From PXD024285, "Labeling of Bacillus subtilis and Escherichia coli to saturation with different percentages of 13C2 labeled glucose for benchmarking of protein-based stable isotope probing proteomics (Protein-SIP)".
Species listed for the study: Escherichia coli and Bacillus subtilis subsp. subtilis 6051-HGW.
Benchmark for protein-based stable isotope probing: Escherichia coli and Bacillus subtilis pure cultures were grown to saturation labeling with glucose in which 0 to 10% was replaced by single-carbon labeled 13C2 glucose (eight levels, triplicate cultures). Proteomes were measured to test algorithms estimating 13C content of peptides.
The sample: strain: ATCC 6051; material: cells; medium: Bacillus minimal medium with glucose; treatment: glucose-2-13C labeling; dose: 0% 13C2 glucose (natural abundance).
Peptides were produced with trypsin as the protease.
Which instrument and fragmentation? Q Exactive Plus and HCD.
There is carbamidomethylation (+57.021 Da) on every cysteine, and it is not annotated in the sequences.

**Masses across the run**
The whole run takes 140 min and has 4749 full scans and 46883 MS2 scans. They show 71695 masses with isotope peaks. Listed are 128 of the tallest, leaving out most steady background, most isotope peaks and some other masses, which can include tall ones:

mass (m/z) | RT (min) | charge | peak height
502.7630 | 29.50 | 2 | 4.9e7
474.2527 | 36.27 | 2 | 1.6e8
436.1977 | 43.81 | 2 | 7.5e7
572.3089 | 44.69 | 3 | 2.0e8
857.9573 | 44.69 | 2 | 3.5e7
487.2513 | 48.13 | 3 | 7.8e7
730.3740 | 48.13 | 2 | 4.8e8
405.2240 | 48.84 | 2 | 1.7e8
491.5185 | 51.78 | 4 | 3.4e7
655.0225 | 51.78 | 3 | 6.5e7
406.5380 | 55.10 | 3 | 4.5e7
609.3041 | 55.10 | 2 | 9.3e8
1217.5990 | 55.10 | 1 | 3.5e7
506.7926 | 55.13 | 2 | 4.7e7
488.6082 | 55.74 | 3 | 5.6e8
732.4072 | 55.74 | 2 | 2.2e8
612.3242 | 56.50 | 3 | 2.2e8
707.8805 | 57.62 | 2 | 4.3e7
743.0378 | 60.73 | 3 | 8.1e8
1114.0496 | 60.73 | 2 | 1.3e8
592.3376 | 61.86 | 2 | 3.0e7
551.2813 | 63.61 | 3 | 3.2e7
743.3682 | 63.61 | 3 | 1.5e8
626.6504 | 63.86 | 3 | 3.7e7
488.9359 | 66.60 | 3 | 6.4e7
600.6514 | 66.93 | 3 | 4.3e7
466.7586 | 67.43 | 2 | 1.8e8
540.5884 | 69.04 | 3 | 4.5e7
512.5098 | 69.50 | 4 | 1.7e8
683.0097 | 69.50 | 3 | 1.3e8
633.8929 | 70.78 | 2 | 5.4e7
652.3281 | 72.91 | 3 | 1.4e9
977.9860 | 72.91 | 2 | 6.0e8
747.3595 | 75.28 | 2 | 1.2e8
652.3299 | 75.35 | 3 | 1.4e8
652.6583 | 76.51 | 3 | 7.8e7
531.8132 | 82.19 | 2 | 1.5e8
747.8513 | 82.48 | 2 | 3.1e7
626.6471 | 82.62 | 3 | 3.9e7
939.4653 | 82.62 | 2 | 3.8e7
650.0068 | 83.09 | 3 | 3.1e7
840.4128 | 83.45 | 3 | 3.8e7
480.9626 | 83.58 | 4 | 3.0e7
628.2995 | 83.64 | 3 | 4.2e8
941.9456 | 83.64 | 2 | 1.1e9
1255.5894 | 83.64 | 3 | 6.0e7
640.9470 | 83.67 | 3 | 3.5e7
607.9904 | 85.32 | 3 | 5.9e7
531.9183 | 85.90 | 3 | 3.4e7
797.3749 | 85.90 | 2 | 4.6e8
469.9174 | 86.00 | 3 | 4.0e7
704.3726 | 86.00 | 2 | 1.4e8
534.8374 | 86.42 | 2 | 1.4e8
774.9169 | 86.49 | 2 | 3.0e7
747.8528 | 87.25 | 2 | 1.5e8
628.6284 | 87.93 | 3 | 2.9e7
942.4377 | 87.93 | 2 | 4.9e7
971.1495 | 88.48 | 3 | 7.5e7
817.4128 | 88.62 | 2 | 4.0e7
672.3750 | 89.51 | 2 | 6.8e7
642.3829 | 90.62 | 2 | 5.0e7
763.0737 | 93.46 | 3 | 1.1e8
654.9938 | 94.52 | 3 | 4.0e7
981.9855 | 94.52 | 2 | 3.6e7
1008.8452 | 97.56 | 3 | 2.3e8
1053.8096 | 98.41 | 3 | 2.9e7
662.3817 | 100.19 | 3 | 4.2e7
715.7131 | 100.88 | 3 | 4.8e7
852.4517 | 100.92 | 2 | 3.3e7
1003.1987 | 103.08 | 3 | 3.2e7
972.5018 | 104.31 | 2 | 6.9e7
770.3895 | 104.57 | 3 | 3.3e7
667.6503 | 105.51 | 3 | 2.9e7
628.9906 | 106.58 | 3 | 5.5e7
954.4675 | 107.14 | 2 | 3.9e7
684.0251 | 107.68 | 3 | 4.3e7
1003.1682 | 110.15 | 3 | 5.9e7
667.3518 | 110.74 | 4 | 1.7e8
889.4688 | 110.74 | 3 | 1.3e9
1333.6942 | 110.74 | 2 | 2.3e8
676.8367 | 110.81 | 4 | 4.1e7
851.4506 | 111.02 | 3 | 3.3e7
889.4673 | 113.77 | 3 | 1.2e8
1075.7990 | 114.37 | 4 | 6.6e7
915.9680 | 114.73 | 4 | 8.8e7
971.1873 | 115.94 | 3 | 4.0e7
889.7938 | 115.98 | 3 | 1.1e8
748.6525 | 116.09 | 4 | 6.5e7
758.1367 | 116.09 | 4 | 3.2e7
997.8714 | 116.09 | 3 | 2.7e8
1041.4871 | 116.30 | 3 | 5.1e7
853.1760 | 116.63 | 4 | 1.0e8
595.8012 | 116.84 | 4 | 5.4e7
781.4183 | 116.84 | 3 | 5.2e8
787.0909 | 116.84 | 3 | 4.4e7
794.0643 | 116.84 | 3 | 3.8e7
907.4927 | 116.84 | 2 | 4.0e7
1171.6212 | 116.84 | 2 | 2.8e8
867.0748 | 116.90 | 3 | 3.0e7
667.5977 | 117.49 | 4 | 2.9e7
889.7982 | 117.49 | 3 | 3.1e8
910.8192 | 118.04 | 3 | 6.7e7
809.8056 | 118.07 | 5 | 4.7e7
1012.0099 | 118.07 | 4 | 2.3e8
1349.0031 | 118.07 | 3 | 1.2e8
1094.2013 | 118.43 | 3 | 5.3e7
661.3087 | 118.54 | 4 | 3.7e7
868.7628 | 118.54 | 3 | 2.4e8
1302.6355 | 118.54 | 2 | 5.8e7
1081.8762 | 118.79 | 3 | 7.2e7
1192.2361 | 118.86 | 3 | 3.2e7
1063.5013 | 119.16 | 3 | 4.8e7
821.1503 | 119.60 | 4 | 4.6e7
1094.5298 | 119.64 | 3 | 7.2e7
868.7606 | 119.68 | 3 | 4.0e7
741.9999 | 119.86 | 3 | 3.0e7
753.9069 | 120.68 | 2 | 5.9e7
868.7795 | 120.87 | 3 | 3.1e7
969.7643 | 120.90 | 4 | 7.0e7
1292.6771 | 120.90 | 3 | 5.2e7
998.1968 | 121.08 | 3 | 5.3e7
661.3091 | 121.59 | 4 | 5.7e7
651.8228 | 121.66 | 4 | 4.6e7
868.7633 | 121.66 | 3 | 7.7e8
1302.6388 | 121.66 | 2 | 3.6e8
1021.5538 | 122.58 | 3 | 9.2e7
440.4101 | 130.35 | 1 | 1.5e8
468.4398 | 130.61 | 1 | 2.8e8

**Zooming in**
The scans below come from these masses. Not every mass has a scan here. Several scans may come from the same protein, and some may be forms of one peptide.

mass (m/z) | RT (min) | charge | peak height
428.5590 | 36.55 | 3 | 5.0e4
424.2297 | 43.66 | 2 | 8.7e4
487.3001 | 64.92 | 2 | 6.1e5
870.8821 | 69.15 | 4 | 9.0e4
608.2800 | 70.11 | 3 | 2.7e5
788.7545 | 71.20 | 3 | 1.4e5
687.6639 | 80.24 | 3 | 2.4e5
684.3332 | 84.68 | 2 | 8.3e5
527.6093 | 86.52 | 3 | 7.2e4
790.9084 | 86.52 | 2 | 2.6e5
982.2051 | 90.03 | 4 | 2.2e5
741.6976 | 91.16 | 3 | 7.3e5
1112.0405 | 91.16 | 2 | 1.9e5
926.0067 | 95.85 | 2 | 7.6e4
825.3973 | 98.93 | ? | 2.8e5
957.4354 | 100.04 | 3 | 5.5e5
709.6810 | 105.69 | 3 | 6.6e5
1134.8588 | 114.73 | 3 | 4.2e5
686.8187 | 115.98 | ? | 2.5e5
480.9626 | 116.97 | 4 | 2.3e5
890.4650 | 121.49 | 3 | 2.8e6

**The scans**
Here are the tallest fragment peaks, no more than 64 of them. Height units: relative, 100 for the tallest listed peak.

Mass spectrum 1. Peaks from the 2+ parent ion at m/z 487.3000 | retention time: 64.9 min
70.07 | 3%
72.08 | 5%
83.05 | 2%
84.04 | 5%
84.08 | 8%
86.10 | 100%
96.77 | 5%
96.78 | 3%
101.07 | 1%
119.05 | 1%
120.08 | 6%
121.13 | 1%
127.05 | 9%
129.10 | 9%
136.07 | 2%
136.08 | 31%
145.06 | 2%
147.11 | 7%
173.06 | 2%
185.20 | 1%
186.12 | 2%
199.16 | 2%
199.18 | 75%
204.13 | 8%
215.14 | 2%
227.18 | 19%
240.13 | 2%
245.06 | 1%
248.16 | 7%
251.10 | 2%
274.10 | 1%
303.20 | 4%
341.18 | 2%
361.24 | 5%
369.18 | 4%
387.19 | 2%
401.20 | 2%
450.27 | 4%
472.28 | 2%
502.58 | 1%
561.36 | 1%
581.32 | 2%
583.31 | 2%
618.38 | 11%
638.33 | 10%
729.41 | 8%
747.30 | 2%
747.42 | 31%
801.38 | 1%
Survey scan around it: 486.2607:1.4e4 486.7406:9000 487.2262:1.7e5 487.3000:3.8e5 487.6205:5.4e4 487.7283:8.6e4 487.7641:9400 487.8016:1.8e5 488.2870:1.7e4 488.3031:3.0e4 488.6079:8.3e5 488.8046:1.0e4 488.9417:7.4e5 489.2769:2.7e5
Rank 1: LIEGSLLTK (99%)
From: tRNA nuclease WapA (wapA, Q07833)
Fragment annotation: 84.04 imm E-H2O, 84.08 imm K-NH3, 86.10 imm L/I, 127.05 int. GS-H2O, 129.10 y1-H2O, 145.06 int. GS, 147.11 y1, 199.18 a2, 215.14 int. LT, 227.18 b2, 248.16 y2, 274.10 int. EGS, 361.24 y3, 387.19 int. IEGS, 561.36 y5, 618.38 y6, 729.41 y7-H2O, 747.42 y7

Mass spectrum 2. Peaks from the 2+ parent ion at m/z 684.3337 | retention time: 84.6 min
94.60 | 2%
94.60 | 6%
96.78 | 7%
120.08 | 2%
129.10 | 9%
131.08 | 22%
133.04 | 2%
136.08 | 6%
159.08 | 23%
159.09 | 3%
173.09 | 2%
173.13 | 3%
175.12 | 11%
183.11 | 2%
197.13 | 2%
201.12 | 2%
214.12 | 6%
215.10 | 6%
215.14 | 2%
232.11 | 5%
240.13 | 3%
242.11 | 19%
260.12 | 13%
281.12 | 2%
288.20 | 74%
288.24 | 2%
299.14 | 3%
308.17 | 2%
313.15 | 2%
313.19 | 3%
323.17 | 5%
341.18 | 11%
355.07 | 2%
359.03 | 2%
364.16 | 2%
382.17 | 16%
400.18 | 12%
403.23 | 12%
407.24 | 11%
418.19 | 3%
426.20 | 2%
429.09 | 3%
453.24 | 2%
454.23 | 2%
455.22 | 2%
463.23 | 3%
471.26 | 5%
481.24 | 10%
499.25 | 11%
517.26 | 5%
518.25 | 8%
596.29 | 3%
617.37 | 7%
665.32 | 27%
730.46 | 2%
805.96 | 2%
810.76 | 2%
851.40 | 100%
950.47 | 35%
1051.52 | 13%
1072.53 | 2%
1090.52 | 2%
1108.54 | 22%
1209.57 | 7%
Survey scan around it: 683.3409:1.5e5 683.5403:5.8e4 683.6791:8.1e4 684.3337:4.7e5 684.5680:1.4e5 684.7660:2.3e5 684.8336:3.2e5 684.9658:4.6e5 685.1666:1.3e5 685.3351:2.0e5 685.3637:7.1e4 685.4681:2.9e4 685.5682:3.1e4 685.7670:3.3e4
Rank 1: SATGTVWFDDIR (99%)
From: tRNA nuclease WapA (wapA, Q07833)
Fragment annotation: 120.08 imm F, 131.08 a2, 159.08 b2, 159.09 imm W, 173.09 int. AT, 173.13 int. TV-CO, 175.12 y1, 183.11 int. TV-H2O, 201.12 int. TV, 242.11 b3-H2O, 260.12 b3, 288.20 y2, 299.14 b4-H2O, 400.18 b5-H2O, 403.23 y3, 418.19 b5, 499.25 b6-H2O, 517.26 b6, 518.25 y4, 596.29 y10-H2O(2+), 665.32 y5, 851.40 y6, 950.47 y7, 1051.52 y8, 1090.52 y9-H2O, 1108.54 y9

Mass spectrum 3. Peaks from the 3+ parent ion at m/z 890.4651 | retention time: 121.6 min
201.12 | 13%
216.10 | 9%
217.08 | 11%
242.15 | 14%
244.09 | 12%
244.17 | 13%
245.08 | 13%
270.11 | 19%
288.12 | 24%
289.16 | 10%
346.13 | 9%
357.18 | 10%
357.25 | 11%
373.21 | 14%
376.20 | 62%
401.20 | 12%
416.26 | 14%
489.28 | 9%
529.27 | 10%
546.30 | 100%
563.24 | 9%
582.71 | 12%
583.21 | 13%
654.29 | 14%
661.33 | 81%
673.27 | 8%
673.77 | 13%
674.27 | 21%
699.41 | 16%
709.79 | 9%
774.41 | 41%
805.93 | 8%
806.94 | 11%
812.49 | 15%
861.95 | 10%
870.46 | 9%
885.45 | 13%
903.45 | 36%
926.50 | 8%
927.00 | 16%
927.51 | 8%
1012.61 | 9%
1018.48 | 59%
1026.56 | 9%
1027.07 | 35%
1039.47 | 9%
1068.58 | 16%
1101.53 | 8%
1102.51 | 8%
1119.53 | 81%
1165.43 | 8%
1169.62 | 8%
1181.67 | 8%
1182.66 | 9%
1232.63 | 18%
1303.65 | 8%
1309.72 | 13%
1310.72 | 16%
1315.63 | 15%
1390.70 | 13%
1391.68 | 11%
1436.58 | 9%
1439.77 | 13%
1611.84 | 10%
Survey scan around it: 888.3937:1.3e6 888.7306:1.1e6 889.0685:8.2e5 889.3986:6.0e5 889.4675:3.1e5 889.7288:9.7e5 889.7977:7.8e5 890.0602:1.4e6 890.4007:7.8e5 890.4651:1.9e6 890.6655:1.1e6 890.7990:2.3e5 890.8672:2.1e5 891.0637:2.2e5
Rank 1: no reliable match

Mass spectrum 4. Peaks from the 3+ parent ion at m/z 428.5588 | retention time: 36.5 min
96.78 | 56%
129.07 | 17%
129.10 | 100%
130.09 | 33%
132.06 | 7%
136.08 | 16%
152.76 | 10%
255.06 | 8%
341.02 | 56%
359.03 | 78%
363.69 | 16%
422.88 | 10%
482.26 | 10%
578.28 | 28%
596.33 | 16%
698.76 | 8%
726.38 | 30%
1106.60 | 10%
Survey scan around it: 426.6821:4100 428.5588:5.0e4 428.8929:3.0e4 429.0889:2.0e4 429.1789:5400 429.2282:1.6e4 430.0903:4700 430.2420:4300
Rank 1: KGEDKPFATYK (90%)
From: tRNA nuclease WapA (wapA, Q07833)
Fragment annotation: 129.10 y1-H2O, 130.09 y1-NH3, 136.08 imm Y, 363.69 y6(2+), 422.88 precursor-NH3(3+), 482.26 y4, 578.28 y10(2+), 726.38 y6

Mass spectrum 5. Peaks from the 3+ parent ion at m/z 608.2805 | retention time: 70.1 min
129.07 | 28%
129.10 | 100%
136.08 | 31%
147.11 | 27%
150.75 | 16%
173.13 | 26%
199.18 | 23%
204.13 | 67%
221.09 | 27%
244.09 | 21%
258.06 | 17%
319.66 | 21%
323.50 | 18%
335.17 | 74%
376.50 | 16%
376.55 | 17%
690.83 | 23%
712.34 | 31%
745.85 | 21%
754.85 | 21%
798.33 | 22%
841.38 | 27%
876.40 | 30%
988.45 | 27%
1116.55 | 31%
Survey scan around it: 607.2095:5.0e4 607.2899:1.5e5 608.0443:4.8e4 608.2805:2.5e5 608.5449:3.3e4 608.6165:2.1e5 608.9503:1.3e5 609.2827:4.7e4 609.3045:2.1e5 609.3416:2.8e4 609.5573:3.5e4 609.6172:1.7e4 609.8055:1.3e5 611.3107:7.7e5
Rank 1: AGADQTYKFEYDVMGK (99%)
From: tRNA nuclease WapA (wapA, Q07833)
Fragment annotation: 129.07 b2, 129.10 y1-H2O, 136.08 imm Y, 147.11 y1, 204.13 y2, 244.09 int. DQ, 335.17 y3, 690.83 y11(2+), 712.34 y6, 745.85 y12-H2O(2+), 754.85 y12(2+), 841.38 y7, 876.40 y15(2+), 988.45 y8, 1116.55 y9

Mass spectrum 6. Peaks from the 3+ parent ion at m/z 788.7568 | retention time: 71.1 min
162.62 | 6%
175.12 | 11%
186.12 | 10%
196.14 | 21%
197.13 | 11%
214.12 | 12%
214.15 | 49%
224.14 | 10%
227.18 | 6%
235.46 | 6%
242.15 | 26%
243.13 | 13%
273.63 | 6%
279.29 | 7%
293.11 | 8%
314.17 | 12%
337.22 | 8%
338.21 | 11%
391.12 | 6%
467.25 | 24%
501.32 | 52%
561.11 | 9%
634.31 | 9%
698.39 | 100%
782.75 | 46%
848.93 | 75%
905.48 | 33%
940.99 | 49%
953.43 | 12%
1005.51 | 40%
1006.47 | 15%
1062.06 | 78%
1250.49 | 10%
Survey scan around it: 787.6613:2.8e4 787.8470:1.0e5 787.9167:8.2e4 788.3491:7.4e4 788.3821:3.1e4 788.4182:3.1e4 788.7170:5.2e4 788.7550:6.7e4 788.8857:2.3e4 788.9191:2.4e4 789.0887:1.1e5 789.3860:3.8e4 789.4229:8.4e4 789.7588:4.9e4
Rank 1: QILEAIGEDPNREGLLDTPKR (90%)
From: GTP cyclohydrolase 1 (folE, P19465)
Fragment annotation: 175.12 y1, 214.15 a2, 224.14 b2-H2O, 227.18 int. IL, 242.15 b2, 243.13 int. LE, 314.17 int. LEA, 337.22 b3-H2O, 338.21 b3-NH3, 467.25 b4-NH3, 501.32 y4, 698.39 y12(2+), 782.75 precursor-H2O(3+), 848.93 y15(2+), 905.48 y16(2+), 940.99 y17(2+), 1005.51 y18(2+), 1062.06 y19(2+)

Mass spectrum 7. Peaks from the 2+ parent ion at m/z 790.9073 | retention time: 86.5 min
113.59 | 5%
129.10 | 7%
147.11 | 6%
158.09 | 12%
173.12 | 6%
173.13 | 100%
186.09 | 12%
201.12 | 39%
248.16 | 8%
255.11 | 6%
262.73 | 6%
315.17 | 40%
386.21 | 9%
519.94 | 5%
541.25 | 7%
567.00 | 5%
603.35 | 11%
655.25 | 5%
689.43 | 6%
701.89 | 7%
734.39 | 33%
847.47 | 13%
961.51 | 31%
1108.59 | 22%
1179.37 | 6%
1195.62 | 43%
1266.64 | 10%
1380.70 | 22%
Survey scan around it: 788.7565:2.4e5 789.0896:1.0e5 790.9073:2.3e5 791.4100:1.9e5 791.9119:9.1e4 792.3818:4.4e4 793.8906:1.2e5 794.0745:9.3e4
Rank 1: TVNASFNIMNQLTK (99%)
From: tRNA nuclease WapA (wapA, Q07833)
Fragment annotation: 129.10 y1-H2O, 147.11 y1, 158.09 int. NA-CO, 173.13 a2, 186.09 int. NA, 201.12 b2, 248.16 y2, 315.17 b3, 386.21 b4, 603.35 y5, 734.39 y6, 847.47 y7, 961.51 y8, 1108.59 y9, 1195.62 y10, 1266.64 y11, 1380.70 y12

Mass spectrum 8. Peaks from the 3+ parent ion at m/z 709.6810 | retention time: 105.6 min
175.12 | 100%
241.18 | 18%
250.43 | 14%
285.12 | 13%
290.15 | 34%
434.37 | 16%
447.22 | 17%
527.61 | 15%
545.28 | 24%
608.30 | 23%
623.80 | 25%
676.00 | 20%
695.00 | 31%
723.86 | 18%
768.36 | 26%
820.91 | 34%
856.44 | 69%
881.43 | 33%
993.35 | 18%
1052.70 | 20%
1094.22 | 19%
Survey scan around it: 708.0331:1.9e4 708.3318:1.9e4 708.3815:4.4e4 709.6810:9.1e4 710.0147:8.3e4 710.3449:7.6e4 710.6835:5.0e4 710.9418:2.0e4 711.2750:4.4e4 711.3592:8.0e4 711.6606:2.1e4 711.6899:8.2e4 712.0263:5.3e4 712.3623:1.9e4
Rank 1: unassigned

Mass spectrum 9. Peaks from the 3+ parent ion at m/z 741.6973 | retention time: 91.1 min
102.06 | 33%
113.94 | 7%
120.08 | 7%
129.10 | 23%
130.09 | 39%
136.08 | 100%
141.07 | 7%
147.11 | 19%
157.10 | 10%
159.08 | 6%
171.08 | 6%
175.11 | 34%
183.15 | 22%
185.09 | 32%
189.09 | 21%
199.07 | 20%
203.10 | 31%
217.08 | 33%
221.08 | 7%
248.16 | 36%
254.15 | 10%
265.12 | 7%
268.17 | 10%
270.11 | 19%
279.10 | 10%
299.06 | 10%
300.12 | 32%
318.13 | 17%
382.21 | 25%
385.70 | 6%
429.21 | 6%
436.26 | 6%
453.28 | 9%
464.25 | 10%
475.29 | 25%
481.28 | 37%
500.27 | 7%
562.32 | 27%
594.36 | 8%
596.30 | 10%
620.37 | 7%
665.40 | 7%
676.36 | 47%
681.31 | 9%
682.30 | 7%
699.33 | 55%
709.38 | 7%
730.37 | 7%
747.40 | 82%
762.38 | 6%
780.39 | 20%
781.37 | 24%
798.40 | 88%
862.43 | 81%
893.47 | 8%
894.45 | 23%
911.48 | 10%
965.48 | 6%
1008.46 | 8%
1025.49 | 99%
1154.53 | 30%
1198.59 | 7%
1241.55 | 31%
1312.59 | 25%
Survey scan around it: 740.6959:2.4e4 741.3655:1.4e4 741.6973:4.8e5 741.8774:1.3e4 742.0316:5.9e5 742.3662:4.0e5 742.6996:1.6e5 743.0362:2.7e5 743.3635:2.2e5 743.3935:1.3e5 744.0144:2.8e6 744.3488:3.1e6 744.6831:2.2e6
Rank 1: TTDPLGNVLASEYDANSNLTK (99%)
From: tRNA nuclease WapA (wapA, Q07833)
Fragment annotation: 102.06 imm E, 129.10 y1-H2O, 130.09 y1-NH3, 136.08 imm Y, 141.07 int. AS-H2O, 147.11 y1, 159.08 int. AS, 175.11 a2, 185.09 b2-H2O, 189.09 int. TD-CO, 199.07 int. TD-H2O, 203.10 b2, 217.08 int. TD, 248.16 y2, 268.17 int. PLG, 279.10 int. YD, 300.12 b3-H2O, 318.13 b3, 382.21 int. PLGN, 429.21 int. NSNL, 475.29 y4, 481.28 int. PLGNV, 562.32 y5, 594.36 int. PLGNVL, 676.36 y6, 681.31 b7-H2O, 682.30 b7-NH3, 699.33 b7, 730.37 y7-NH3, 747.40 y7, 780.39 b8-H2O, 781.37 b8-NH3, 798.40 b8, 862.43 y8, 893.47 b9-H2O, 894.45 b9-NH3, 911.48 b9, 965.48 b10-NH3, 1008.46 y9-NH3, 1025.49 y9, 1154.53 y10, 1198.59 b12, 1241.55 y11, 1312.59 y12

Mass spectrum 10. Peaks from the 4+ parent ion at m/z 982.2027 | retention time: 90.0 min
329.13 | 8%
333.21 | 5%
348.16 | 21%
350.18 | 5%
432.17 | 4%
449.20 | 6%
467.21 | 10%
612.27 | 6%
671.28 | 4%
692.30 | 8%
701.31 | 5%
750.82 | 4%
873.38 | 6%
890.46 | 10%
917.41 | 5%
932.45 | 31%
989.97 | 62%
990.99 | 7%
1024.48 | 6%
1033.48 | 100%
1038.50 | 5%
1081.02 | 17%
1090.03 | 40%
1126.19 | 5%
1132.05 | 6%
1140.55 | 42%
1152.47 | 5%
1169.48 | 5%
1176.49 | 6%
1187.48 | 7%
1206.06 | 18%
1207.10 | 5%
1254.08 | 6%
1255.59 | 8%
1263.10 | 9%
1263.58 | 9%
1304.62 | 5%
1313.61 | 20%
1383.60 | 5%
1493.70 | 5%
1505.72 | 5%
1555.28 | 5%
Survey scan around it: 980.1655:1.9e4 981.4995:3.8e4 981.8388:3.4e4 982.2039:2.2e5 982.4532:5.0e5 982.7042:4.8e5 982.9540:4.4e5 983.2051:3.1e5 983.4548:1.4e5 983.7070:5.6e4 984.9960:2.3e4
Rank 1: TTYTYDQADQLTNMTLSN[Deamidated]GTSILHSYDKEGNEVSK (90%)
From: tRNA nuclease WapA (wapA, Q07833)
Fragment annotation: 333.21 y3, 348.16 b3-H2O, 449.20 b4-H2O, 467.21 b4, 612.27 b5-H2O, 873.38 b7, 890.46 y8, 932.45 y17(2+), 989.97 y18(2+), 1024.48 y19-H2O(2+), 1033.48 y19(2+), 1081.02 y20-H2O(2+), 1090.03 y20(2+), 1132.05 y21-NH3(2+), 1140.55 y21(2+), 1169.48 b10-H2O, 1187.48 b10, 1206.06 y22(2+), 1254.08 y23-H2O(2+), 1255.59 y11, 1263.10 y23(2+), 1304.62 y24-H2O(2+), 1313.61 y24(2+), 1383.60 b12-H2O, 1505.72 y13

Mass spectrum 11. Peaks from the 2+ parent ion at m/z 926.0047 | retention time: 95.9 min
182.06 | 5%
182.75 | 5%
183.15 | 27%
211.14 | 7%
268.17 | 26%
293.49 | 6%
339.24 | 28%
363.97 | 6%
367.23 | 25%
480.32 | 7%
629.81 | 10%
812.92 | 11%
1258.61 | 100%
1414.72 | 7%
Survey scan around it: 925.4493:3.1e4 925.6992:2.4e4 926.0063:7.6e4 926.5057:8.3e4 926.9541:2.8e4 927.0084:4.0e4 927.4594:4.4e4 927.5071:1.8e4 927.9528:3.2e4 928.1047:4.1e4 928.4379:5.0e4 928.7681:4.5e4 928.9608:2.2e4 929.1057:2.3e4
Rank 1: LLPIGVPGELCVGGDGVAK (60%) / something else (40%)
From: Plipastatin synthase subunit E (ppsE, O31827), if the peptide is right
Fragment annotation: 183.15 int. LP-CO, 211.14 int. LP, 268.17 int. PIG, 367.23 int. PIGV, 629.81 y13(2+), 812.92 y17(2+), 1258.61 y13, 1414.72 y15

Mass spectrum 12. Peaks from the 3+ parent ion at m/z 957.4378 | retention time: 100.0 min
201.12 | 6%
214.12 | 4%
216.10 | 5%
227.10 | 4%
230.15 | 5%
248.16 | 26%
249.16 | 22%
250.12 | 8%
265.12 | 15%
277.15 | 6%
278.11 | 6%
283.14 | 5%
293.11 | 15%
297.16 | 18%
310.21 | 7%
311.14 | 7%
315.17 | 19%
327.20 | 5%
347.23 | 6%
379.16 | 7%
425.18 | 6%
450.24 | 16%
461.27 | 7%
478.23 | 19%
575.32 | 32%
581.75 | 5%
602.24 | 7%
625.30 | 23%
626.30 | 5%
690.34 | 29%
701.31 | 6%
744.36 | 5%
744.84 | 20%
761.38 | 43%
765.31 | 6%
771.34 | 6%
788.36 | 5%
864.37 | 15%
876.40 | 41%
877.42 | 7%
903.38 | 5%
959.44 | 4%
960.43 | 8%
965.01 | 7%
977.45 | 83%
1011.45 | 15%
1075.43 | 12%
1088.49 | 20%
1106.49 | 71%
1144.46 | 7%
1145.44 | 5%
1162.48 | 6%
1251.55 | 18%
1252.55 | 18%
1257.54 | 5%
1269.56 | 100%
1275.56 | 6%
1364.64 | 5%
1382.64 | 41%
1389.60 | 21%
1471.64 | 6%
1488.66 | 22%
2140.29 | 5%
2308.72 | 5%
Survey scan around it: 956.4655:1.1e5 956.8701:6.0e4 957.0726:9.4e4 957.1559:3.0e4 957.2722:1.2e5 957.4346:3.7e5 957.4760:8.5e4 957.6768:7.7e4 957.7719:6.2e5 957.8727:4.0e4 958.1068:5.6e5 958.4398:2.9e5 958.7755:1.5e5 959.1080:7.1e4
Rank 1: VTNYFYDGDSLNVLYETDADNNVTK (99%)
From: tRNA nuclease WapA (wapA, Q07833)
Fragment annotation: 201.12 b2, 214.12 int. NV, 216.10 int. TN, 230.15 y2-H2O, 248.16 y2, 249.16 int. LY-CO, 250.12 int. NY-CO, 265.12 int. YE-CO, 277.15 int. LY, 278.11 int. NY, 283.14 int. YF-CO, 293.11 int. YE, 297.16 b3-H2O, 311.14 int. YF, 315.17 b3, 327.20 int. LNV, 347.23 y3, 379.16 int. TNY, 425.18 int. NYF, 450.24 a4, 461.27 y4, 478.23 b4, 575.32 y5, 625.30 b5, 690.34 y6, 744.36 y7-NH3, 761.38 y7, 771.34 b6-NH3, 788.36 b6, 876.40 y8, 903.38 b7, 959.44 y9-H2O, 977.45 y9, 1075.43 b9, 1088.49 y10-H2O, 1106.49 y10, 1144.46 b10-H2O, 1145.44 b10-NH3, 1162.48 b10, 1251.55 y11-H2O, 1252.55 y11-NH3, 1257.54 b11-H2O, 1269.56 y11, 1275.56 b11, 1364.64 y12-H2O, 1382.64 y12, 1389.60 b12, 1471.64 b13-NH3, 1488.66 b13

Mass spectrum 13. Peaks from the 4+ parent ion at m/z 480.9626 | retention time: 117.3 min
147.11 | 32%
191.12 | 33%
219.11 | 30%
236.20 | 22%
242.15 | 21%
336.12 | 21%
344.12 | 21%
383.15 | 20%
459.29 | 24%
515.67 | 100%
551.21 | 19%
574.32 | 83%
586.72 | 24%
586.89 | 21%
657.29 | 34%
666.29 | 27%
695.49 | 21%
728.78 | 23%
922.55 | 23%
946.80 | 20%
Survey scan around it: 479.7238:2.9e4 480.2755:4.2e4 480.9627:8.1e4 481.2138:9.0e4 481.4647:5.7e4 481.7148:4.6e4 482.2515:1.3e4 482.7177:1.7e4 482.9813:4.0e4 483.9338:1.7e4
Rank 1: unassigned

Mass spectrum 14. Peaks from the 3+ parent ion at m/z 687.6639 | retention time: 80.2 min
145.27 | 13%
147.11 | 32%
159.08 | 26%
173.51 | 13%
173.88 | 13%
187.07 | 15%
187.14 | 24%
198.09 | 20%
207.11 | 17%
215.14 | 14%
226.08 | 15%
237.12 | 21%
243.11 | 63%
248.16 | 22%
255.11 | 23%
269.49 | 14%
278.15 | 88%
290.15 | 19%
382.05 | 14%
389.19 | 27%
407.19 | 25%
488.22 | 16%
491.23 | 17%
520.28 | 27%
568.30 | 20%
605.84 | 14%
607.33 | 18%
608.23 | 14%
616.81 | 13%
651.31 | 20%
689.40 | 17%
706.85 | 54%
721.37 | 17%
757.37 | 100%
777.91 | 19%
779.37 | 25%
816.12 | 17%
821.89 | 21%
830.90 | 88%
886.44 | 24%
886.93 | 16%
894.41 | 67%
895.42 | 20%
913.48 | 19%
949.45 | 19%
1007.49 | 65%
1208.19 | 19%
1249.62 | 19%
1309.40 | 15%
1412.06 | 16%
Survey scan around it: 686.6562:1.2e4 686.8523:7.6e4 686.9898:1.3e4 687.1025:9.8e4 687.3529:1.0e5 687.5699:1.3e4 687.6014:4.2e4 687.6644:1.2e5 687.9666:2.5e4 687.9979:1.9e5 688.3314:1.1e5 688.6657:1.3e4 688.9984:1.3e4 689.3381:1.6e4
Rank 1: GTNQFTYNKLDQMIEMK (99%)
From: tRNA nuclease WapA (wapA, Q07833)
Fragment annotation: 147.11 y1, 159.08 b2, 243.11 int. NQ, 255.11 b3-H2O, 278.15 y2, 389.19 y3-H2O, 407.19 y3, 488.22 int. LDQM, 520.28 y4, 568.30 y9(2+), 616.81 y10-NH3(2+), 651.31 y5, 706.85 y11(2+), 757.37 y12(2+), 779.37 y6, 821.89 y13-H2O(2+), 830.90 y13(2+), 894.41 y7, 1007.49 y8, 1249.62 y10

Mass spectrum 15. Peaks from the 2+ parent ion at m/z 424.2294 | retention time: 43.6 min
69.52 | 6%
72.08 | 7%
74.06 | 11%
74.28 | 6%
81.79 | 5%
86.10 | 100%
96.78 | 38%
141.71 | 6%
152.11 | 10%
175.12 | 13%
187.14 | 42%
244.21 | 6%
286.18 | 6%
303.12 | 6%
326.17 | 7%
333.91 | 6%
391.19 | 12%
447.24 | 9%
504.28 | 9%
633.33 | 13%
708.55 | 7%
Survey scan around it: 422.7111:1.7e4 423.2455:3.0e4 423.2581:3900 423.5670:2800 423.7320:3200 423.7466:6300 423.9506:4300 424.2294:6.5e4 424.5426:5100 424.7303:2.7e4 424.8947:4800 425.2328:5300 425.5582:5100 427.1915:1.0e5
Rank 1: LTELTDR (98%)
From: tRNA nuclease WapA (wapA, Q07833)
Fragment annotation: 74.06 imm T, 86.10 imm L/I, 175.12 y1, 187.14 a2, 326.17 b3-H2O, 391.19 y3, 504.28 y4, 633.33 y5

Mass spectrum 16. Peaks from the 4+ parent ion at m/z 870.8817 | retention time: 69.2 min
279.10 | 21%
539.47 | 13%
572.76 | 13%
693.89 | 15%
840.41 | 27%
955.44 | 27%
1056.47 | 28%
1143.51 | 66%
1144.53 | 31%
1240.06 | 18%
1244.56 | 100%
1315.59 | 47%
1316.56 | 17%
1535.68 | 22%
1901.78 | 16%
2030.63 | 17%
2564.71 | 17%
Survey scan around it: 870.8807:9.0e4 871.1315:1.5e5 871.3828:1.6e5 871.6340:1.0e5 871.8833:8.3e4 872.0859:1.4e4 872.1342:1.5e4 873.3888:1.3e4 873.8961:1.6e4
Rank 1: STYDSNGNYVTKEEDELGYATSTDYDETGKK (90%)
From: tRNA nuclease WapA (wapA, Q07833)
Fragment annotation: 279.10 int. YD, 840.41 y7, 955.44 y8, 1056.47 y9, 1143.51 y10, 1240.06 y22(2+), 1244.56 y11, 1315.59 y12, 1535.68 y14

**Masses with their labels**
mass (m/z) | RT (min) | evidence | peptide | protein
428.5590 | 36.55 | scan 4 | KGEDKPFATYK | wapA
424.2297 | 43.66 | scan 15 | LTELTDR | wapA
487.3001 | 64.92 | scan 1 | LIEGSLLTK | wapA
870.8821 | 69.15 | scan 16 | STYDSNGNYVTKEEDELGYATSTDYDETGKK | wapA
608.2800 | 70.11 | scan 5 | AGADQTYKFEYDVMGK | wapA
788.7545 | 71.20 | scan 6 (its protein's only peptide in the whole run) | QILEAIGEDPNREGLLDTPKR | folE (rests on one peptide)
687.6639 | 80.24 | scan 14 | GTNQFTYNKLDQMIEMK | wapA
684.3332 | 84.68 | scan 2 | SATGTVWFDDIR | wapA
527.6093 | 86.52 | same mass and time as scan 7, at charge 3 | TVNASFNIMNQLTK | wapA
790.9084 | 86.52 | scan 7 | TVNASFNIMNQLTK | wapA
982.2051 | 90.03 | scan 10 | TTYTYDQADQLTNMTLSN[Deamidated]GTSILHSYDKEGNEVSK | wapA
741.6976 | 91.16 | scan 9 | TTDPLGNVLASEYDANSNLTK | wapA
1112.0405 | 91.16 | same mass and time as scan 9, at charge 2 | TTDPLGNVLASEYDANSNLTK | wapA
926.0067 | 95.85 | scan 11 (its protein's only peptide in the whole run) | LLPIGVPGELCVGGDGVAK (uncertain) | ppsE, if the peptide is right (rests on one peptide)
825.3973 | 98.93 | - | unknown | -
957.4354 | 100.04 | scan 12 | VTNYFYDGDSLNVLYETDADNNVTK | wapA
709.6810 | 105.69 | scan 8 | unknown | -
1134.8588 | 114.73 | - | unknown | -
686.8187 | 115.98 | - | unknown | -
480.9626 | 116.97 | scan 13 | unknown | -
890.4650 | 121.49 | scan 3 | unknown | -

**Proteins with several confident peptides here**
- Scans 1, 2, 4, 5, 7, 9, 10, 12, 14, 15 and 16: 11 peptides of tRNA nuclease WapA (wapA, Q07833). These scans cover residues 1591-1642, 1653-1687, 1691-1706, 1710-1730, 1792-1798, 1825-1841, 1959-1972, 2008-2018 and 2034-2058 of its 2334 residues.